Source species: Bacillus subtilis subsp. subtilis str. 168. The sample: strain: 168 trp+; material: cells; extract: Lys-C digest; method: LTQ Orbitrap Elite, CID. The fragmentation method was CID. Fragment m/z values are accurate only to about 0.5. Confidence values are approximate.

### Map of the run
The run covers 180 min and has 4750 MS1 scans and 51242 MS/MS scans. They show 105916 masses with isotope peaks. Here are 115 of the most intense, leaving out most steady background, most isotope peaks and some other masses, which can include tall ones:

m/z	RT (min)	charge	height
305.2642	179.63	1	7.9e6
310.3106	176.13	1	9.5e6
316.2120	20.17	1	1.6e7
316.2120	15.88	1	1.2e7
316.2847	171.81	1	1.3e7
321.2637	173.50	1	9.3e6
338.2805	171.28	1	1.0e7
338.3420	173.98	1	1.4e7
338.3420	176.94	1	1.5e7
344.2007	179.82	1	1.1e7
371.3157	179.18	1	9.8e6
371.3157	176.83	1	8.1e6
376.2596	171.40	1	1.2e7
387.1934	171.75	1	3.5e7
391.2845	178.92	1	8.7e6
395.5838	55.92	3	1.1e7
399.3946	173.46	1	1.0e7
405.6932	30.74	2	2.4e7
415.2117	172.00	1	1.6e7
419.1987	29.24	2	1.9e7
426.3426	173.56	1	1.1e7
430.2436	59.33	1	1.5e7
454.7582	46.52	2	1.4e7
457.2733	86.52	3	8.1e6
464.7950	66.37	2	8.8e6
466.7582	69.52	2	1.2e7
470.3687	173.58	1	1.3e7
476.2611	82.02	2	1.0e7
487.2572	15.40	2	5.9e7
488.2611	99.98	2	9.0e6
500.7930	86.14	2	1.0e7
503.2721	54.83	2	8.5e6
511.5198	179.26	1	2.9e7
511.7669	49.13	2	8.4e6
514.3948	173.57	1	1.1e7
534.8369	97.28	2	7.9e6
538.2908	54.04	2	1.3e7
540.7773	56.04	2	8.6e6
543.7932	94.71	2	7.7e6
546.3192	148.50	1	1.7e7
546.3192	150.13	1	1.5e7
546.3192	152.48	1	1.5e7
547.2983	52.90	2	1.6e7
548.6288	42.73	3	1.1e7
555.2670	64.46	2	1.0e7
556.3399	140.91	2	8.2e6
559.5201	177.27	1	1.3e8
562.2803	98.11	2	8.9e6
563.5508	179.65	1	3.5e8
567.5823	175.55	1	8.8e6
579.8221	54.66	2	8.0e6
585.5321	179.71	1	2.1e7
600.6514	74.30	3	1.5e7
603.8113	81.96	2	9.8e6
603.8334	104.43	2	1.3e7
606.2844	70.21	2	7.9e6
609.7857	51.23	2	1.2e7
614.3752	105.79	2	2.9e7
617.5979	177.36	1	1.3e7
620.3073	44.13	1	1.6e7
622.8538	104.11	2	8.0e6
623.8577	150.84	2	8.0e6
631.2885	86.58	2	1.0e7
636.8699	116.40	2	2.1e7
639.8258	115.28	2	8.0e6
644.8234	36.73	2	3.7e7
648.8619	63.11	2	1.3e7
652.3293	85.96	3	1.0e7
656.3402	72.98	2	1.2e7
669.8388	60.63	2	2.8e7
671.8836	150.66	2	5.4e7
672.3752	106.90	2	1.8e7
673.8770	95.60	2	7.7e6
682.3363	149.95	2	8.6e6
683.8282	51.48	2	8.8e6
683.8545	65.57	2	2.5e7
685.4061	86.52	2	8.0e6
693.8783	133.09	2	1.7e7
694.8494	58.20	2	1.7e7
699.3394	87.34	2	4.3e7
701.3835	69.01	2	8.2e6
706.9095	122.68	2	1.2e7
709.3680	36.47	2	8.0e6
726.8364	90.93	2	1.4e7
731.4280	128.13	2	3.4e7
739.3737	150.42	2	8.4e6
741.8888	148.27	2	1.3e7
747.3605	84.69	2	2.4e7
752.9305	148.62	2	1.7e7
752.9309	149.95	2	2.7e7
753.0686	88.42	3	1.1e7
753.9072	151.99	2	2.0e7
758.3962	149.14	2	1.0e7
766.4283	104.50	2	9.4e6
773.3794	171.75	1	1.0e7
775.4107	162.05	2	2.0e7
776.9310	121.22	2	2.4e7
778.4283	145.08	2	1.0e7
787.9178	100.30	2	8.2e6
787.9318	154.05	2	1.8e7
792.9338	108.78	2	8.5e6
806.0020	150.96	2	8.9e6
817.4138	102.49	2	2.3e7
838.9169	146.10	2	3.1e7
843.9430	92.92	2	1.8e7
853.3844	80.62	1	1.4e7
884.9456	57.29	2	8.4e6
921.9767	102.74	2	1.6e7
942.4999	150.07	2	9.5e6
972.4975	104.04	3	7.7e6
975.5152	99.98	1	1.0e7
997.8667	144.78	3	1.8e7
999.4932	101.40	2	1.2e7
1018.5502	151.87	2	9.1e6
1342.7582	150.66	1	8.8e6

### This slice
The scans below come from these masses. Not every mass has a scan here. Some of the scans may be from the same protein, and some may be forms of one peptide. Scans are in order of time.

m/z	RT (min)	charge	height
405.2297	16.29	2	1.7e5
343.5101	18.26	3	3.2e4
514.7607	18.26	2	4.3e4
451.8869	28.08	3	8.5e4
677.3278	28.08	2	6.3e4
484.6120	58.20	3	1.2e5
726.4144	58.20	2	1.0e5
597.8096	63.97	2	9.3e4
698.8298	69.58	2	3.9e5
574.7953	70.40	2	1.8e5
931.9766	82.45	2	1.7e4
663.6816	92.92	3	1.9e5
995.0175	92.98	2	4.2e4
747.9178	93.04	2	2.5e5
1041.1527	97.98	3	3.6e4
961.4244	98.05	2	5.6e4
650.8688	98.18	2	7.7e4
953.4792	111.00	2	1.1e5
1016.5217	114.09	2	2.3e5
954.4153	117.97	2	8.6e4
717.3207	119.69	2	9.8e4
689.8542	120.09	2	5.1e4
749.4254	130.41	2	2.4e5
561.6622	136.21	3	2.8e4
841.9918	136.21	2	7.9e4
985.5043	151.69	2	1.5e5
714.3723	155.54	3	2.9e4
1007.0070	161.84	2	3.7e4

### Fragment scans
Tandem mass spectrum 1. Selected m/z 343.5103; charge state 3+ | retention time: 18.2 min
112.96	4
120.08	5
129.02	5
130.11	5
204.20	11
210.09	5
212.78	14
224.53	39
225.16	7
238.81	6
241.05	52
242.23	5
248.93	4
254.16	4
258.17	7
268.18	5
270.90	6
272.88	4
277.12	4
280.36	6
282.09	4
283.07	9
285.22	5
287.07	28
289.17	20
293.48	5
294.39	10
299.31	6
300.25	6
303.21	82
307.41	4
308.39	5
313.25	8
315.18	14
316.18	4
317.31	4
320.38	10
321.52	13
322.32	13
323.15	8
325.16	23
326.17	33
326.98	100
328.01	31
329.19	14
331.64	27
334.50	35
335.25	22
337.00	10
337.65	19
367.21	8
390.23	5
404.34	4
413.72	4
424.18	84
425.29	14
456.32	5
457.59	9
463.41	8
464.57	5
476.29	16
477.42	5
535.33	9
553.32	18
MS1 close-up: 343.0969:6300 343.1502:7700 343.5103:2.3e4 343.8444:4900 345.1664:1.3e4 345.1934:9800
Assignment: TRAFEGYGK - very strong, 99%
Protein: Cysteine--tRNA ligase (cysS, Q06752)
What each peak is: 204.20 y2, 367.21 y3, 424.18 y4, 212.78 y4²⁺, 553.32 y5, 277.12 y5²⁺, 258.17 b2, 476.29 b4, 303.21 b5²⁺, 331.64 b6²⁺, 294.39 b5-H2O²⁺, 337.65 precursor-H2O³⁺, 120.08 imm. F, 425.29 y4+i, 477.42 b4+i

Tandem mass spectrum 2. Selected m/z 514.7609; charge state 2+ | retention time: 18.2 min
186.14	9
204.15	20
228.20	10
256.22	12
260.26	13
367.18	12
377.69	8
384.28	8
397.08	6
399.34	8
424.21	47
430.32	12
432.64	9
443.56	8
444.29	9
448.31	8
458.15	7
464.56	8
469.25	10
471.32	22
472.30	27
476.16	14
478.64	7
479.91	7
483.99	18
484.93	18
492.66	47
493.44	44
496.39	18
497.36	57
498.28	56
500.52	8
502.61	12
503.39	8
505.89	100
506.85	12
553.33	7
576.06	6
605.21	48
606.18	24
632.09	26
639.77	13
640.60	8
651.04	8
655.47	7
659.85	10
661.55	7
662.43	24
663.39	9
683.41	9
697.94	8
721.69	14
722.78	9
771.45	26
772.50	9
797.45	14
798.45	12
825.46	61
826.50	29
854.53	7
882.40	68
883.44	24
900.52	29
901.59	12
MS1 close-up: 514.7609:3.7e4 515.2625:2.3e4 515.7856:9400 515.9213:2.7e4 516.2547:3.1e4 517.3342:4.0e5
The same neutral mass as scan 1, at another charge and at about the same time. Shared peaks include scan 1's b4, y2, y3, y4 and y5.
Assignment: TRAFEGYGK - very strong, 99%
Protein: Cysteine--tRNA ligase (cysS, Q06752)
What each peak is: 204.15 y2, 367.18 y3, 424.21 y4, 553.33 y5, 771.45 y7, 476.16 b4, 605.21 b5, 662.43 b6, 825.46 b7, 882.40 b8, 186.14 y2-H2O, 458.15 b4-H2O, 854.53 a8, 505.89 precursor-H2O²⁺, 606.18 b5+i, 663.39 b6+i, 772.50 y7+i, 826.50 b7+i, 883.44 b8+i

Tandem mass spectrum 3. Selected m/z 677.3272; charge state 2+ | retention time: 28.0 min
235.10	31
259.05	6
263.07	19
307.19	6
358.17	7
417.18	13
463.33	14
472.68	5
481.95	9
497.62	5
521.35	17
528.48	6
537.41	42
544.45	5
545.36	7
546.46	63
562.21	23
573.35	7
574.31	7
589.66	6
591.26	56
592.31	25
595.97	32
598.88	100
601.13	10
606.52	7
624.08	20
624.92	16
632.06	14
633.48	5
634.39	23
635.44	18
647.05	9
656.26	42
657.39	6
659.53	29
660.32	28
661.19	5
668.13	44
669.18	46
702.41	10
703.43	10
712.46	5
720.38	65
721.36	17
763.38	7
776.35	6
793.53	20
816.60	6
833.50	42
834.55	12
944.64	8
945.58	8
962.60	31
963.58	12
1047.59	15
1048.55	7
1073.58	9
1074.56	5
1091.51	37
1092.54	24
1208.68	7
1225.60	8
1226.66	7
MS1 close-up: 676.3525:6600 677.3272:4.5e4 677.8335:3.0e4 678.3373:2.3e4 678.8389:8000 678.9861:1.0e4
Assignment: YVEEIEQRC(+57.02)K - very strong, 99%
Protein: Regulatory protein DegR (degR, P68731)
What each peak is: 307.19 y2, 463.33 y3, 591.26 y4, 720.38 y5, 833.50 y6, 417.18 y6²⁺, 962.60 y7, 481.95 y7²⁺, 1091.51 y8, 546.46 y8²⁺, 595.97 y9²⁺, 263.07 b2, 521.35 b4, 634.39 b5, 763.38 b6, 1047.59 b8, 573.35 y4-H2O, 702.41 y5-H2O, 703.43 y5-NH3, 1073.58 y8-H2O, 235.10 a2, 668.13 precursor-H2O²⁺, 669.18 precursor-NH3²⁺, 592.31 y4+i, 721.36 y5+i, 834.55 y6+i, 963.58 y7+i, 1048.55 b8+i, 1092.54 y8+i

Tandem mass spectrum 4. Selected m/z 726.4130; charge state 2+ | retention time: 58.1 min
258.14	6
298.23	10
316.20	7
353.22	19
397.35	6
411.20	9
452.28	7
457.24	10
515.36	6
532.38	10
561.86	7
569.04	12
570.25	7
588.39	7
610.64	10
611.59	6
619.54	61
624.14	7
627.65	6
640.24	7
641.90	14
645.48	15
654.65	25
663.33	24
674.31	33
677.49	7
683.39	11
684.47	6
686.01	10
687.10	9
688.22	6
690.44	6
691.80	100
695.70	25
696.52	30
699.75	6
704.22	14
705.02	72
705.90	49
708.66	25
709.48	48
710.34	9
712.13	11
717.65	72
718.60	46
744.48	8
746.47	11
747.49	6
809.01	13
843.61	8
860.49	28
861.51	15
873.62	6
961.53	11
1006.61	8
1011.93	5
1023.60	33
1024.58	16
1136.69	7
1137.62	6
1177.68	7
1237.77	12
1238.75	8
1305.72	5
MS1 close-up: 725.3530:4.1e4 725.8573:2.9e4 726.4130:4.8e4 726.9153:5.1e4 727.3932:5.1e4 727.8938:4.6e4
Assignment: TITLYNTLTRQK - very strong, 99%
Protein: Cysteine--tRNA ligase (cysS, Q06752)
What each peak is: 532.38 y4, 645.48 y5, 746.47 y6, 860.49 y7, 1023.60 y8, 1136.69 y9, 569.04 y9²⁺, 1237.77 y10, 619.54 y10²⁺, 316.20 b3, 1177.68 b10, 1305.72 b11, 258.14 y2-NH3, 515.36 y4-NH3, 843.61 y7-NH3, 1006.61 y8-NH3, 298.23 b3-H2O, 411.20 b4-H2O, 717.65 precursor-H2O²⁺, 747.49 y6+i, 861.51 y7+i, 1024.58 y8+i, 1137.62 y9+i, 1238.75 y10+i

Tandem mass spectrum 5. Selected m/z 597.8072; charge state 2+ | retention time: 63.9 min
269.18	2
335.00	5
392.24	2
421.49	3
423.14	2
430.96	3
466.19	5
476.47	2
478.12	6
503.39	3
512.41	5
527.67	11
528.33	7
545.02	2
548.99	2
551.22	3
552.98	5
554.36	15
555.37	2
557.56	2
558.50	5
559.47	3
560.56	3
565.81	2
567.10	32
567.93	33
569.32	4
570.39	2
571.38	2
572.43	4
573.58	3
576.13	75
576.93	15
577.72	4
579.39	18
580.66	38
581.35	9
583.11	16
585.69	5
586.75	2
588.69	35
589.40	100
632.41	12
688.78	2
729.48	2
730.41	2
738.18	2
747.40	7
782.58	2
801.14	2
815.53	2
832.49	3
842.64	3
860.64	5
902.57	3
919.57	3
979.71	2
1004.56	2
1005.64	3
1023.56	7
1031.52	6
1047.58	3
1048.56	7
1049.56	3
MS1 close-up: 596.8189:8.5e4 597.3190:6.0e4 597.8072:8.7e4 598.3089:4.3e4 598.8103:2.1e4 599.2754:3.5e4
Assignment: (+43.01)-QYLDRLSEK - strong, 85%
Protein: Uncharacterized glycosyltransferase YwdF (ywdF, P39614)
What each peak is: 632.41 y5, 747.40 y6, 860.64 y7, 1023.56 y8, 832.49 b6, 919.57 b7, 1048.56 b8, 729.48 y6-H2O, 1005.64 y8-H2O, 815.53 b6-NH3, 1031.52 b8-NH3, 588.69 precursor-H2O²⁺, 1049.56 b8+i

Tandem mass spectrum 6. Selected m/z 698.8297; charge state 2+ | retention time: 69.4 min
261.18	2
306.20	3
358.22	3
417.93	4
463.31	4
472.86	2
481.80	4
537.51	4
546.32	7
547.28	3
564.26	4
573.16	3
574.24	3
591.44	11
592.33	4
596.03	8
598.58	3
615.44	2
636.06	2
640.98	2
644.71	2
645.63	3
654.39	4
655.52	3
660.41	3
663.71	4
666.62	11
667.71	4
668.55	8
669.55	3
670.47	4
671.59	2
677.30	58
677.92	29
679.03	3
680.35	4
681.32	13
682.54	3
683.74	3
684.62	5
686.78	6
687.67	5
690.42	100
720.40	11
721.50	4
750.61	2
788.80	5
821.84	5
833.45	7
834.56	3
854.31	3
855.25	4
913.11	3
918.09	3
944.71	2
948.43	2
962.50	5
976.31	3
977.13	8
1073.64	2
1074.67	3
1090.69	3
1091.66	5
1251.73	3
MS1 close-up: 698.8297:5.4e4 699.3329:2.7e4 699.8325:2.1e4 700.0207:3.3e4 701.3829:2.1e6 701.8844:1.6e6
Compared with scan 3, this peptide measures about 43.01 Da heavier. Recurring here: scan 3's y3, y4, y5, y6, y7, y7²⁺, y8 and y9²⁺. Moved by the same mass: scan 3's b2 to 306.20, b4 to 564.26, b5 to 677.30, b8 to 1090.69.
Assignment: (+43.01)-YVEEIEQRC(+57.02)K - strong, 85%
Protein: Regulatory protein DegR (degR, P68731)
What each peak is: 463.31 y3, 591.44 y4, 720.40 y5, 833.45 y6, 962.50 y7, 481.80 y7²⁺, 1091.66 y8, 596.03 y9²⁺, 306.20 b2, 564.26 b4, 677.30 b5, 1090.69 b8, 592.33 y4+i, 721.50 y5+i, 834.56 y6+i

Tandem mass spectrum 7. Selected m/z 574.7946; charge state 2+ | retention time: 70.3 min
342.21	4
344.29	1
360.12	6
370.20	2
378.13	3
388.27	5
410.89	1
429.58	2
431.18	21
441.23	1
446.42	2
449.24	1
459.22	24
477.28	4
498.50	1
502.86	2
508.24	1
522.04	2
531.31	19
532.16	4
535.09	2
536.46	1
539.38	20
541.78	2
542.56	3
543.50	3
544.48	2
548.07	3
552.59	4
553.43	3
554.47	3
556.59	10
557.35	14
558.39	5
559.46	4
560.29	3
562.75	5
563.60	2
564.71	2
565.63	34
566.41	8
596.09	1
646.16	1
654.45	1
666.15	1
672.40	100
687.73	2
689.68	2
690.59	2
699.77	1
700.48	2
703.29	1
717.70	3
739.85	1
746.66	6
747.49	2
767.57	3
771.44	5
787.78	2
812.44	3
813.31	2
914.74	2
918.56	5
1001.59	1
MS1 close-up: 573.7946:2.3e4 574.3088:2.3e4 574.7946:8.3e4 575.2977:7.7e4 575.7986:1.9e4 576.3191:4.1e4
Assignment: ETFVPLEEGK - strong, 90%
Protein: Cysteine--tRNA ligase (cysS, Q06752)
What each peak is: 672.40 y6, 771.44 y7, 918.56 y8, 378.13 b3, 477.28 b4, 557.35 y5-H2O, 360.12 b3-H2O, 459.22 b4-H2O, 565.63 precursor-H2O²⁺

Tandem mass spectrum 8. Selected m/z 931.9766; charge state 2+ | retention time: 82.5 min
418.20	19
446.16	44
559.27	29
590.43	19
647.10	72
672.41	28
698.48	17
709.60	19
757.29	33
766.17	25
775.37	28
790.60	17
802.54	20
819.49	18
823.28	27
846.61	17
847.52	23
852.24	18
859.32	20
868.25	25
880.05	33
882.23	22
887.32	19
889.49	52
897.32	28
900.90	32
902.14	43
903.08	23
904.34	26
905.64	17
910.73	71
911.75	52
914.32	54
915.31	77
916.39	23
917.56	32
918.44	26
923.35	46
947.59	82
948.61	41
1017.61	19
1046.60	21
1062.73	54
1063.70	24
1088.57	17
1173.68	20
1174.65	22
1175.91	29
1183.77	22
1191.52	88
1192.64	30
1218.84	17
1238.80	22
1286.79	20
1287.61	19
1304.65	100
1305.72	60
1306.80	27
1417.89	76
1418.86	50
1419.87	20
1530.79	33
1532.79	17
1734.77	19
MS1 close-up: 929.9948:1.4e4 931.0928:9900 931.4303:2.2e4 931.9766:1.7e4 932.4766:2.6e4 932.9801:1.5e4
Assignment: SMNIILEDTAQGTRWK - very strong, 99%
Protein: Cysteine--tRNA ligase (cysS, Q06752)
What each peak is: 590.43 y4, 775.37 y6, 846.61 y7, 947.59 y8, 1191.52 y10, 1304.65 y11, 1417.89 y12, 709.60 y12²⁺, 1530.79 y13, 446.16 b4, 559.27 b5, 672.41 b6, 1017.61 b9, 1088.57 b10, 418.20 a4, 766.17 y13²⁺ or b14²⁺, 923.35 precursor-H2O²⁺, 948.61 y8+i, 1192.64 y10+i, 1305.72 y11+i, 1418.86 y12+i

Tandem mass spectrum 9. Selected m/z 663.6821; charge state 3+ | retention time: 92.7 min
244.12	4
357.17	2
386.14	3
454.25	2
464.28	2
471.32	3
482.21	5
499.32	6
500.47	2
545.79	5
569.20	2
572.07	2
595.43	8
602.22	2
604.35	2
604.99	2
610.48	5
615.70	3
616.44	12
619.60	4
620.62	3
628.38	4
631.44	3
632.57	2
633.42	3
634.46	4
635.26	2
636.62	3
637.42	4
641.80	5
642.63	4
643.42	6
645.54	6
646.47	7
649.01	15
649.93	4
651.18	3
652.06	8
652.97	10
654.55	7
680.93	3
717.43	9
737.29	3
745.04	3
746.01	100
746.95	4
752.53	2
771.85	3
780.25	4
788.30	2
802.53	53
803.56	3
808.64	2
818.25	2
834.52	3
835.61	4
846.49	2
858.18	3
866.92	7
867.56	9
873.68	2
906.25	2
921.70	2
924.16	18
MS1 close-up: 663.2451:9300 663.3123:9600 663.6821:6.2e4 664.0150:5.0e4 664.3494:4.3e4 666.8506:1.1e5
Assignment: AANELGEDVPTISERFIK - very strong, 99%
Protein: Cysteine--tRNA ligase (cysS, Q06752)
What each peak is: 652.97 y11²⁺, 717.43 y12²⁺, 746.01 y13²⁺, 802.53 y14²⁺, 924.16 y16²⁺, 616.44 y16³⁺, 386.14 b4, 499.32 b5, 649.01 b13²⁺, 500.47 b5+i

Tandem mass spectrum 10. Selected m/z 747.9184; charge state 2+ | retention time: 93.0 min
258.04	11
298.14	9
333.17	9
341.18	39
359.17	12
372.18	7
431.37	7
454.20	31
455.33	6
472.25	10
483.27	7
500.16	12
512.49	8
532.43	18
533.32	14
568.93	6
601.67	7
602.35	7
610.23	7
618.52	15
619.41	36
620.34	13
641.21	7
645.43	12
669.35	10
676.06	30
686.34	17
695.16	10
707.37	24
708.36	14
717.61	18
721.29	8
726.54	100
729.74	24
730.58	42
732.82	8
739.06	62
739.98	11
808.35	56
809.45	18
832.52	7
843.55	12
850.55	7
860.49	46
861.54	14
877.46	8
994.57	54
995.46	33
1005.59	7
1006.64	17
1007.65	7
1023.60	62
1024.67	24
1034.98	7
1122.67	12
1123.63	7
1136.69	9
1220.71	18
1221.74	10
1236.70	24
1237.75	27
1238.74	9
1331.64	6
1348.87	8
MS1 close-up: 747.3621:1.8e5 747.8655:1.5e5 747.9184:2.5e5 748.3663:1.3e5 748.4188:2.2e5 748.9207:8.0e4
Compared with scan 4, this peptide measures about 43.01 Da heavier. The peaks in common include scan 4's y4, y5, y7, y8, y9, y9²⁺, y10 and y10²⁺. Shifted by that mass: that scan's b3 to 359.17, b10 to 1220.71, b11 to 1348.87.
Assignment: (+43.01)-TITLYNTLTRQK - strong, 85%
Protein: Cysteine--tRNA ligase (cysS, Q06752)
What each peak is: 431.37 y3, 532.43 y4, 645.43 y5, 860.49 y7, 1023.60 y8, 512.49 y8²⁺, 1136.69 y9, 568.93 y9²⁺, 1237.75 y10, 619.41 y10²⁺, 676.06 y11²⁺, 258.04 b2, 359.17 b3, 472.25 b4, 850.55 b7, 1220.71 b10, 1348.87 b11, 843.55 y7-NH3, 1005.59 y8-H2O, 1006.64 y8-NH3, 341.18 b3-H2O, 832.52 b7-H2O, 1331.64 b11-NH3, 739.06 precursor-H2O²⁺, 861.54 y7+i, 1007.65 y8-NH3+i, 1024.67 y8+i, 1221.74 b10+i, 1238.74 y10+i

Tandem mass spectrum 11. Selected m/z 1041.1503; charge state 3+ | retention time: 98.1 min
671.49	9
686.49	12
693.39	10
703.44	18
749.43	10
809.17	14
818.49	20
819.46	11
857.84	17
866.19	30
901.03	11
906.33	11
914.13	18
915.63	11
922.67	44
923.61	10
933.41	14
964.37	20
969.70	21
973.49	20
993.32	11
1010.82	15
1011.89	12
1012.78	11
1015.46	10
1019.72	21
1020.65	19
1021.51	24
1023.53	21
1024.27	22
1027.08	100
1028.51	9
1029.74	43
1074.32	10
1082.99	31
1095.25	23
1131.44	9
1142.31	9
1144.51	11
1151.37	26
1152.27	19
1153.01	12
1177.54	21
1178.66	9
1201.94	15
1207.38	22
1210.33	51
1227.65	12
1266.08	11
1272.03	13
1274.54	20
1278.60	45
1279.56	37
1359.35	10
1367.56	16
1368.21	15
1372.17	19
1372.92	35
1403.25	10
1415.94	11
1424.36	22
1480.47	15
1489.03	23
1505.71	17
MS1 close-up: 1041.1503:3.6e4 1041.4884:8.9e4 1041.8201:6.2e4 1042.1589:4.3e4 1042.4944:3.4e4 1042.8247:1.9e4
Assignment: (+43.01)-TAYSNLQHRLNSSTNLTEDDDQWLEK - moderate, 80%
Protein: Cysteine--tRNA ligase (cysS, Q06752), if the peptide is right
What each peak is: 703.44 y5, 818.49 y6, 933.41 y7, 1177.54 y9, 1278.60 y10, 1505.71 y12, 1082.99 y18²⁺, 1151.37 y19²⁺, 1272.03 y21²⁺, 1372.17 y23²⁺, 693.39 b6, 1227.65 b10, 671.49 b11²⁺, 809.17 b14²⁺, 866.19 b15²⁺, 922.67 b16²⁺, 1095.25 b19²⁺, 1210.33 b21²⁺, 819.46 y6+i, 1178.66 y9+i, 1279.56 y10+i

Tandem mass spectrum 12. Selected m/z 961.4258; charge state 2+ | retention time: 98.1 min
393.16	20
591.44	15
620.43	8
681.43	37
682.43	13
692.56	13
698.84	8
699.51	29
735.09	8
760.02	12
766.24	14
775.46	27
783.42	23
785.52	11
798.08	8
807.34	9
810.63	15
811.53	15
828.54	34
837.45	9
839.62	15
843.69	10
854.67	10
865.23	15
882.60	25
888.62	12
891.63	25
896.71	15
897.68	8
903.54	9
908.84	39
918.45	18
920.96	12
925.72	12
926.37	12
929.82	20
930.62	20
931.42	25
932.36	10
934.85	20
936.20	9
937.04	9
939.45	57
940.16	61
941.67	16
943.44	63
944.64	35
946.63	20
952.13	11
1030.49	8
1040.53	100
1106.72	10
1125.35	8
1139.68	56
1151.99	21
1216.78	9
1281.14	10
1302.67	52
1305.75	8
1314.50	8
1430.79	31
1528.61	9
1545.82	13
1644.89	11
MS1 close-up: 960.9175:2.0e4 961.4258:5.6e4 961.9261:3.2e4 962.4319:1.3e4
Assignment: (+57.02)-GYDVQYVSNFTDVDDK - moderate, 65%
Protein: Cysteine--tRNA ligase (cysS, Q06752), if the peptide is right
What each peak is: 591.44 y5, 692.56 y6, 839.62 y7, 1040.53 y9, 1139.68 y10, 1302.67 y11, 1430.79 y12, 1644.89 y14, 393.16 b3, 620.43 b5, 783.42 b6, 882.60 b7, 1545.82 b13, 766.24 b6-NH3, 1314.50 b11-NH3, 1528.61 b13-NH3

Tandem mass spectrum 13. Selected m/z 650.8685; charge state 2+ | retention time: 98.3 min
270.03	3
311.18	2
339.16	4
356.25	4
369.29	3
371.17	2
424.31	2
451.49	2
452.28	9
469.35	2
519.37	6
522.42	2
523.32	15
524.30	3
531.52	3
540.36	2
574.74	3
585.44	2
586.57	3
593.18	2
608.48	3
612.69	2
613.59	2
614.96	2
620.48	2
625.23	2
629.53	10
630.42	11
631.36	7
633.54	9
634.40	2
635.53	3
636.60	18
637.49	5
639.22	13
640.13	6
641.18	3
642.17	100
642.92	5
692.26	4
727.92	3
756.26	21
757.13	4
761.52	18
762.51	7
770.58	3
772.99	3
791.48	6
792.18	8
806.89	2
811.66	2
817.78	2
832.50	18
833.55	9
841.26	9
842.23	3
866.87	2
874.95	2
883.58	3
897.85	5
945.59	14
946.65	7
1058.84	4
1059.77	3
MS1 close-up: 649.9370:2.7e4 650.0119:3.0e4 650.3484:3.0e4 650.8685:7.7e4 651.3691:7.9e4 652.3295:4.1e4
Assignment: QNILAIEIQMK - very strong, 99%
Protein: Regulatory protein DegR (degR, P68731)
What each peak is: 519.37 y4, 761.52 y6, 832.50 y7, 945.59 y8, 1058.84 y9, 356.25 b3, 469.35 b4, 540.36 b5, 630.42 y5-H2O, 339.16 b3-NH3, 452.28 b4-NH3, 522.42 b5-H2O, 523.32 b5-NH3, 635.53 b6-H2O, 642.17 precursor-H2O²⁺, 524.30 b5-NH3+i, 762.51 y6+i, 833.55 y7+i, 946.65 y8+i, 1059.77 y9+i

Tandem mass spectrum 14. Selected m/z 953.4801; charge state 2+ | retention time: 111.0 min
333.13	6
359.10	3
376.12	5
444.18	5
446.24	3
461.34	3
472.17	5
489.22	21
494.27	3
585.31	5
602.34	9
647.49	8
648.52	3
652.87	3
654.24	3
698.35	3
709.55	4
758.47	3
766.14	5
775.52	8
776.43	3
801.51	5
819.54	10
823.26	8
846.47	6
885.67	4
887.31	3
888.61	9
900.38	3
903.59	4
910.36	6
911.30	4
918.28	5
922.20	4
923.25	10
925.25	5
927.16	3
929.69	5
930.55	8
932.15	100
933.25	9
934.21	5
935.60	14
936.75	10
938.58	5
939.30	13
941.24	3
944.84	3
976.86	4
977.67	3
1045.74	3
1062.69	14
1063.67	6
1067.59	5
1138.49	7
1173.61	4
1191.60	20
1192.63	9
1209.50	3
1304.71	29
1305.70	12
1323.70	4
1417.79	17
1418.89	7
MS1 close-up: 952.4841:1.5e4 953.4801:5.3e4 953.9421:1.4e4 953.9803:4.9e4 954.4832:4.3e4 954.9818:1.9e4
Compared with scan 8, this peptide measures about 43.01 Da heavier. Recurring here: scan 8's y6, y7, y10 and y11. Shifted by that mass: scan 8's b5 to 602.34.
Assignment: (+43.01)-SMNIILEDTAQGTRWK - moderate, 80%
Protein: Cysteine--tRNA ligase (cysS, Q06752), if the peptide is right
What each peak is: 333.13 y2, 647.49 y5, 775.52 y6, 846.47 y7, 1062.69 y9, 1191.60 y10, 1304.71 y11, 652.87 y11²⁺, 766.14 y13²⁺, 823.26 y14²⁺, 888.61 y15²⁺, 376.12 b3, 602.34 b5, 758.47 y6-NH3, 930.55 y8-NH3, 1173.61 y10-H2O, 359.10 b3-NH3, 585.31 b5-NH3, 698.35 b6-NH3, 461.34 a4, 489.22 b4 or y3, 1417.79 y12 or b13, 648.52 y5+i, 776.43 y6+i, 1063.67 y9+i, 1192.63 y10+i, 1305.70 y11+i

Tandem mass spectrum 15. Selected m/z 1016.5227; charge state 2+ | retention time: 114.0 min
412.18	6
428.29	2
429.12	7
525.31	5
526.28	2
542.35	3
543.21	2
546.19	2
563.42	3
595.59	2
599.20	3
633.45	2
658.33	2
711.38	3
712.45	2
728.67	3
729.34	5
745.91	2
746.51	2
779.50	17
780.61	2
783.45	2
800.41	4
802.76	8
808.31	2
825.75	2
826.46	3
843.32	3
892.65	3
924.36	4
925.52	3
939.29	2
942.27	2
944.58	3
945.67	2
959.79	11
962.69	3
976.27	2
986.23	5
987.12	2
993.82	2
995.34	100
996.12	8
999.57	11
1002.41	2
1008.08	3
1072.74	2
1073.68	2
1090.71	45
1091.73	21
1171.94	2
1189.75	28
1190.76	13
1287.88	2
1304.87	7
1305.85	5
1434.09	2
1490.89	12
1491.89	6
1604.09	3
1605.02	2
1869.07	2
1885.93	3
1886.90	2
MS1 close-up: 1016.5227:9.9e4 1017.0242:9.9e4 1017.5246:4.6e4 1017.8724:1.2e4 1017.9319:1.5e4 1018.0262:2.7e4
Compared with scan 9, the neutral mass is about 43.01 Da heavier. Recurring here: that scan's y14²⁺. Moved by the same mass: scan 9's b4 to 429.12, b5 to 542.35.
Assignment: (+43.01)-AANELGEDVPTISERFIK - weak, 55%
Protein: Cysteine--tRNA ligase (cysS, Q06752), if the peptide is right
What each peak is: 563.42 y4, 779.50 y6, 892.65 y7, 1090.71 y9, 1189.75 y10, 595.59 y10²⁺, 1304.87 y11, 1490.89 y13, 802.76 y14²⁺, 959.79 y17²⁺, 429.12 b4, 542.35 b5, 599.20 b6, 843.32 b8, 1885.93 b17, 1072.74 y9-H2O, 1287.88 y11-NH3, 412.18 b4-NH3, 525.31 b5-NH3, 711.38 b7-NH3, 826.46 b8-NH3, 924.36 b9-H2O, 1869.07 b17-NH3, 526.28 b5-NH3+i, 780.61 y6+i, 1091.73 y9+i, 1190.76 y10+i, 1305.85 y11+i, 1491.89 y13+i, 1886.90 b17+i

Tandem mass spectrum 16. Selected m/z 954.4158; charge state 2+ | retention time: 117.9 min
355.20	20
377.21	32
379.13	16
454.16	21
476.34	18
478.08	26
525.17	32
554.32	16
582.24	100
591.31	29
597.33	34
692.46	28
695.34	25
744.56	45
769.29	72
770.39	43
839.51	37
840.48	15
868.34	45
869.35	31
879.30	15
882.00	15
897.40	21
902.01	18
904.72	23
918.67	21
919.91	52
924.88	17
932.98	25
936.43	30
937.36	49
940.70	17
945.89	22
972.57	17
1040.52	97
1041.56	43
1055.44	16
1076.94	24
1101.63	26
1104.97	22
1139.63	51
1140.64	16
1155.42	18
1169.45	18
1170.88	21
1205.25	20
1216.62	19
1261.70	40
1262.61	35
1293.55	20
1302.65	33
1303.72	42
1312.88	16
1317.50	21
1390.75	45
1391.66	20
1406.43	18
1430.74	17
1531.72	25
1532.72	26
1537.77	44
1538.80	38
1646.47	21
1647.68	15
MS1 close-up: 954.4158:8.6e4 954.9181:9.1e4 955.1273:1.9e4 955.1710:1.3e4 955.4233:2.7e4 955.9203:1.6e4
Assignment: (+43.01)-GYDVQYVSNFTDVDDK - strong, 90%
Protein: Cysteine--tRNA ligase (cysS, Q06752)
What each peak is: 377.21 y3, 476.34 y4, 591.31 y5, 692.46 y6, 839.51 y7, 1040.52 y9, 1139.63 y10, 1302.65 y11, 1430.74 y12, 904.72 y15²⁺, 379.13 b3, 478.08 b4, 769.29 b6, 868.34 b7, 1216.62 b10, 1317.50 b11, 1531.72 b13, 936.43 y8-NH3, 770.39 b6+i, 869.35 b7+i, 1041.56 y9+i, 1140.64 y10+i, 1532.72 b13+i

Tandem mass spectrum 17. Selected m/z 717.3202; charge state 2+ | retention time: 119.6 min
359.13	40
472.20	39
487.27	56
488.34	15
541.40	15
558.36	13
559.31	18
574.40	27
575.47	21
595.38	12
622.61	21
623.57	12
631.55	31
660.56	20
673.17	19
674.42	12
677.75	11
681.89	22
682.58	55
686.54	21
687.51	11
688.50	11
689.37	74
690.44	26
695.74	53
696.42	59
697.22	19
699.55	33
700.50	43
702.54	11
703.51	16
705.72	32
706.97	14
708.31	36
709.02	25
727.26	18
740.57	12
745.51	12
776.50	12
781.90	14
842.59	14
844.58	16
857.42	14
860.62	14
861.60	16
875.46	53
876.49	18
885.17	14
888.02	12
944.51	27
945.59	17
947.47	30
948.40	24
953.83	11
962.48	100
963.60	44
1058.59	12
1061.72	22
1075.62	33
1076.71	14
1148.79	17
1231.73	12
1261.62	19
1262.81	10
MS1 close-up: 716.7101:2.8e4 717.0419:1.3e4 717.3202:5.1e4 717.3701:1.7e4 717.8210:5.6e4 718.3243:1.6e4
Assignment: (+43.01)-EGEISWDSPWGK - strong, 90%
Protein: Cysteine--tRNA ligase (cysS, Q06752)
What each peak is: 487.27 y4, 574.40 y5, 689.37 y6, 875.46 y7, 962.48 y8, 1075.62 y9, 1261.62 y11, 631.55 y11²⁺, 359.13 b3, 472.20 b4, 559.31 b5, 947.47 b8, 857.42 y7-H2O, 944.51 y8-H2O, 727.26 b6-H2O, 708.31 precursor-H2O²⁺, 488.34 y4+i, 690.44 y6+i, 876.49 y7+i, 945.59 y8-H2O+i, 963.60 y8+i, 1076.71 y9+i, 1262.81 y11+i

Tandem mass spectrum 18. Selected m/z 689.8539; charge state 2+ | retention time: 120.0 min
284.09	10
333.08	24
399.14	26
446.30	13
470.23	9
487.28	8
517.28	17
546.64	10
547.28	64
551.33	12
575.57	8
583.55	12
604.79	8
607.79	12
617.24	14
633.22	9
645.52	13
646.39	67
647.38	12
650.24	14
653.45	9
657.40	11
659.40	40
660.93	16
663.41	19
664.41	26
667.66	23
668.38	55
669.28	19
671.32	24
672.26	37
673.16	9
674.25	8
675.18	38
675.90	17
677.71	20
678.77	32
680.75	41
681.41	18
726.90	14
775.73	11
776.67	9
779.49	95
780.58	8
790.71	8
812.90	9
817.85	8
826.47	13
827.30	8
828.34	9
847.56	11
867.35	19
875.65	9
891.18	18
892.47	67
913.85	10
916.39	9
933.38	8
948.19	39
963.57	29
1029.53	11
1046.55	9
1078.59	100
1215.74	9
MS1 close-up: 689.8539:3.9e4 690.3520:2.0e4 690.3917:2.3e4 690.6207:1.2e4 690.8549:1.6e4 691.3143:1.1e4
Assignment: (+43.01)-KEDALDFALWK - strong, 85%
Protein: Cysteine--tRNA ligase (cysS, Q06752)
What each peak is: 446.30 y3, 517.28 y4, 664.41 y5, 779.49 y6, 892.47 y7, 963.57 y8, 1078.59 y9, 604.79 y10²⁺, 487.28 b4, 933.38 b8, 1046.55 b9, 284.09 b2-NH3, 399.14 b3-NH3, 470.23 b4-NH3, 916.39 b8-NH3, 1029.53 b9-NH3, 333.08 y2 or y5²⁺, 680.75 precursor-H2O²⁺, 780.58 y6+i

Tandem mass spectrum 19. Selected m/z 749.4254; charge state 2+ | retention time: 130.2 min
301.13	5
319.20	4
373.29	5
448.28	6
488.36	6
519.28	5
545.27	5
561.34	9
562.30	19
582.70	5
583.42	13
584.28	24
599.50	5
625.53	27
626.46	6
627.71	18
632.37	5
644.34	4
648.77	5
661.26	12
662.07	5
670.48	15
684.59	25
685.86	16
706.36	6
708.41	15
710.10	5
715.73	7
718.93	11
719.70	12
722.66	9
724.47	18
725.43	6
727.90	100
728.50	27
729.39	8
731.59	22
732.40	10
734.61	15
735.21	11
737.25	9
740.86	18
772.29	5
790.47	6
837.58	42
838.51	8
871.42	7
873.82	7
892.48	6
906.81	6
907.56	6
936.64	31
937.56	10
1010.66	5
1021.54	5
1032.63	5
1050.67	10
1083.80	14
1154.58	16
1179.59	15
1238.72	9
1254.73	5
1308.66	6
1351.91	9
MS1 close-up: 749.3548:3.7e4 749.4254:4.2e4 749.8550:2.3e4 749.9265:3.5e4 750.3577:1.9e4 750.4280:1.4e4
Assignment: (+43.01)-SLGNFVLVHDIIK - strong, 85%
Protein: Cysteine--tRNA ligase (cysS, Q06752)
What each peak is: 373.29 y3, 488.36 y4, 625.53 y5, 724.47 y6, 837.58 y7, 936.64 y8, 1083.80 y9, 599.50 y10²⁺, 1254.73 y11, 684.59 y12²⁺, 301.13 b3, 562.30 b5, 661.26 b6, 1010.66 b9, 1238.72 b11, 1351.91 b12, 545.27 b5-NH3, 644.34 b6-NH3, 626.46 y5+i, 662.07 b6+i, 725.43 y6+i, 838.51 y7+i, 937.56 y8+i

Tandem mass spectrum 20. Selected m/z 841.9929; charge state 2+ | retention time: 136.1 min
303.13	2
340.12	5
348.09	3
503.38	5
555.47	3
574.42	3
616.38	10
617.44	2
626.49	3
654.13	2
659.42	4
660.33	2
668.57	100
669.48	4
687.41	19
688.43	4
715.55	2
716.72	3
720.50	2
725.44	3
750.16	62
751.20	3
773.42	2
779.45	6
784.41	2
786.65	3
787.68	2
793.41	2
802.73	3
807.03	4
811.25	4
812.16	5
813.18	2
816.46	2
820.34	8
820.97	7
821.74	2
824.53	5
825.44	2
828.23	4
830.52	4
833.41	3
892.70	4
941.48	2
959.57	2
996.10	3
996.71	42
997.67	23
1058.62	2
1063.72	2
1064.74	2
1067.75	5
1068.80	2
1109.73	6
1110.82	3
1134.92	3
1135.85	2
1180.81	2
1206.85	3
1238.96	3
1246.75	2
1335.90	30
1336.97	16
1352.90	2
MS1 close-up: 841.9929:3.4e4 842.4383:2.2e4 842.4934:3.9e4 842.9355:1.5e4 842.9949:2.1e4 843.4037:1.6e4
Assignment: ALYPELPIAVINLEK - very strong, 99%
Protein: Uncharacterized glycosyltransferase YwdF (ywdF, P39614)
What each peak is: 503.38 y4, 616.38 y5, 715.55 y6, 786.65 y7, 996.71 y9, 1109.73 y10, 555.47 y10²⁺, 1238.96 y11, 1335.90 y12, 668.57 y12²⁺, 750.16 y13²⁺, 574.42 b5, 687.41 b6, 784.41 b7, 1067.75 b10, 1180.81 b11, 659.42 a6, 617.44 y5+i, 688.43 b6+i, 997.67 y9+i, 1068.80 b10+i, 1110.82 y10+i, 1336.97 y12+i

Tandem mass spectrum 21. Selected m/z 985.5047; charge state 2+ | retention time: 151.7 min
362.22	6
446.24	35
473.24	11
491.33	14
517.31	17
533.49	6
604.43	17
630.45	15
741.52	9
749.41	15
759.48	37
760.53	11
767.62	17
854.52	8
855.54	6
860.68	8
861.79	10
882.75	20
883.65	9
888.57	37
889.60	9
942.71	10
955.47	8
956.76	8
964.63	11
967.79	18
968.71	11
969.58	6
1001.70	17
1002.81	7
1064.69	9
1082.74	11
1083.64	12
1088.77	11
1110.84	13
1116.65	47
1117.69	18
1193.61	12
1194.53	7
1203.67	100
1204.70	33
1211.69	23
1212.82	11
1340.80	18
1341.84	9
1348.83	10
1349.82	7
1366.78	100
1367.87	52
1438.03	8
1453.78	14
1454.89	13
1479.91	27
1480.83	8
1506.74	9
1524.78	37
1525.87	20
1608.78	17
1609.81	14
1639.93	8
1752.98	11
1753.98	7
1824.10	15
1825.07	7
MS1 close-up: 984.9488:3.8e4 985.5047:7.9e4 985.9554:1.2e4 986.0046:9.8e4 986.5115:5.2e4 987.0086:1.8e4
Assignment: TFIEIYSDLEELADIAK - very strong, 99%
Protein: Regulatory protein DegR (degR, P68731)
What each peak is: 446.24 y4, 517.31 y5, 630.45 y6, 759.48 y7, 888.57 y8, 1001.70 y9, 1116.65 y10, 1203.67 y11, 1366.78 y12, 1479.91 y13, 1608.78 y14, 861.79 y15²⁺, 362.22 b3, 491.33 b4, 604.43 b5, 767.62 b6, 854.52 b7, 969.58 b8, 1082.74 b9, 1211.69 b10, 1340.80 b11, 1453.78 b12, 1524.78 b13, 1639.93 b14, 1752.98 b15, 1824.10 b16, 741.52 y7-H2O, 1348.83 y12-H2O, 473.24 b4-H2O, 749.41 b6-H2O, 1064.69 b9-H2O, 1193.61 b10-H2O, 1506.74 b13-H2O, 760.53 y7+i, 889.60 y8+i, 1002.81 y9+i, 1117.69 y10+i, 1194.53 b10-H2O+i, 1204.70 y11+i, 1212.82 b10+i, 1341.84 b11+i, 1367.87 y12+i, 1454.89 b12+i, 1480.83 y13+i, 1525.87 b13+i, 1609.81 y14+i, 1753.98 b15+i, 1825.07 b16+i

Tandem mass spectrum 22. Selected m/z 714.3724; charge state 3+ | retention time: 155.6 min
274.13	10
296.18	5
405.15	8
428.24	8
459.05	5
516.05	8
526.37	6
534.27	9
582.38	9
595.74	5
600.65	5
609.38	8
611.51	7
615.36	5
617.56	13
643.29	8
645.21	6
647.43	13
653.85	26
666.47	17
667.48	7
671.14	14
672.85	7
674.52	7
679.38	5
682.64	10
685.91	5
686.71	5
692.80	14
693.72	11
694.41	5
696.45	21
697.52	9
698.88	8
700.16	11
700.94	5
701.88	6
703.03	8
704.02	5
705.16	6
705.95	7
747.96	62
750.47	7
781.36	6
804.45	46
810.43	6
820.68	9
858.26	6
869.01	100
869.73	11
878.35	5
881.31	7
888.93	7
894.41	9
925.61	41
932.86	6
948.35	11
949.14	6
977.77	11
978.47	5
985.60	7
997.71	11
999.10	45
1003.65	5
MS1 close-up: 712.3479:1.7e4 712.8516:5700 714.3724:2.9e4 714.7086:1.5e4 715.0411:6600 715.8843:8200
Assignment: (+43.01)-TFIEIYSDLEELADIAKK - moderate, 80%
Protein: Regulatory protein DegR (degR, P68731), if the peptide is right
What each peak is: 747.96 y13²⁺, 804.45 y14²⁺, 869.01 y15²⁺, 925.61 y16²⁺, 617.56 y16³⁺, 999.10 y17²⁺, 405.15 b3, 534.27 b4, 647.43 b5, 810.43 b6, 692.80 b11²⁺, 274.13 b2-H2O, 666.47 y12²⁺ or y17³⁺

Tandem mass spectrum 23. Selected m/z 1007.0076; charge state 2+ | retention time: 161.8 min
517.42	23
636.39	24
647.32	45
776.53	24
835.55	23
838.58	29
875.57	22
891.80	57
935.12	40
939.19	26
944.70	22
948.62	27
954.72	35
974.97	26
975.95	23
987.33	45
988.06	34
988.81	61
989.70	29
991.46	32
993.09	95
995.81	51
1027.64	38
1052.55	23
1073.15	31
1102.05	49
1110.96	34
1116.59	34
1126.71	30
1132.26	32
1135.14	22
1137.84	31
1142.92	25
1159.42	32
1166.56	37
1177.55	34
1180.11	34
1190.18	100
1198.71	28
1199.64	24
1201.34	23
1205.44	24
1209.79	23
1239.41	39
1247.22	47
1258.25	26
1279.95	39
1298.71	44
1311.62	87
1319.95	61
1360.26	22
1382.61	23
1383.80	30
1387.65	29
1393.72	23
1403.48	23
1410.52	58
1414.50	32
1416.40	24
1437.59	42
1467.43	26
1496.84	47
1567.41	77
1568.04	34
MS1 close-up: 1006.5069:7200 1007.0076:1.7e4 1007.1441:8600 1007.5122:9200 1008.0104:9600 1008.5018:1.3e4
Assignment: (+43.01)-TFIEIYSDLEELADIAK - very weak, 25%
Protein: Regulatory protein DegR (degR, P68731), if the peptide is right
What each peak is: 517.42 y5, 1116.59 y10, 935.12 y16²⁺, 647.32 b5, 1383.80 b11, 1496.84 b12

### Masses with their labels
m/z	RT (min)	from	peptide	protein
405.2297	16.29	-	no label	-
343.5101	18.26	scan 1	TRAFEGYGK	cysS
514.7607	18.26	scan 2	TRAFEGYGK	cysS
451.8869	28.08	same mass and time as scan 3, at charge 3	YVEEIEQRC(+57.02)K	degR
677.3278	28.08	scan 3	YVEEIEQRC(+57.02)K	degR
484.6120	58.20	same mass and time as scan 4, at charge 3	TITLYNTLTRQK	cysS
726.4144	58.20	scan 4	TITLYNTLTRQK	cysS
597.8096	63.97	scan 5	(+43.01)-QYLDRLSEK	ywdF
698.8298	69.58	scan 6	(+43.01)-YVEEIEQRC(+57.02)K	degR
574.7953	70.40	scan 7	ETFVPLEEGK	cysS
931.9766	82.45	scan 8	SMNIILEDTAQGTRWK	cysS
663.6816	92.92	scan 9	AANELGEDVPTISERFIK	cysS
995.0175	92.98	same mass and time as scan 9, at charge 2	AANELGEDVPTISERFIK	cysS
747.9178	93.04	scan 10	(+43.01)-TITLYNTLTRQK	cysS
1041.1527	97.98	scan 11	(+43.01)-TAYSNLQHRLNSSTNLTEDDDQWLEK (uncertain)	cysS, if the peptide is right
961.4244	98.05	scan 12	(+57.02)-GYDVQYVSNFTDVDDK (uncertain)	cysS, if the peptide is right
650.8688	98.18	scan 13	QNILAIEIQMK	degR
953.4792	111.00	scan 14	(+43.01)-SMNIILEDTAQGTRWK (uncertain)	cysS, if the peptide is right
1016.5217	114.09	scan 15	(+43.01)-AANELGEDVPTISERFIK (uncertain)	cysS, if the peptide is right
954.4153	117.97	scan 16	(+43.01)-GYDVQYVSNFTDVDDK	cysS
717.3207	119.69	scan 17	(+43.01)-EGEISWDSPWGK	cysS
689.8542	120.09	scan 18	(+43.01)-KEDALDFALWK	cysS
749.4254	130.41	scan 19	(+43.01)-SLGNFVLVHDIIK	cysS
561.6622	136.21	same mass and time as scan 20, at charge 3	ALYPELPIAVINLEK	ywdF
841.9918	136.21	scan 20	ALYPELPIAVINLEK	ywdF
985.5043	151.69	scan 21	TFIEIYSDLEELADIAK	degR
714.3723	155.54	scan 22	(+43.01)-TFIEIYSDLEELADIAKK (uncertain)	degR, if the peptide is right
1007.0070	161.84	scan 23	(+43.01)-TFIEIYSDLEELADIAK (only a guess)	degR, if the peptide is right

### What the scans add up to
- Scans 1, 2, 4, 7, 8, 9, 10, 16, 17, 18 and 19: 9 peptides of Cysteine--tRNA ligase (cysS, Q06752). These scans cover residues 2-23, 59-74, 78-95, 146-154, 175-185, 189-200, 270-282 and 448-463 of its 466 residues. Scans 11, 12, 14 and 15 may belong here too.
- Scans 3, 6, 13 and 21: 3 peptides of Regulatory protein DegR (degR, P68731). These scans cover residues 13-29 and 38-58 of its 60 residues. Scans 22 and 23 may belong here too.
- Scans 5 and 20: 2 peptides of Uncharacterized glycosyltransferase YwdF (ywdF, P39614). These scans cover residues 48-62 and 217-225 of its 268 residues.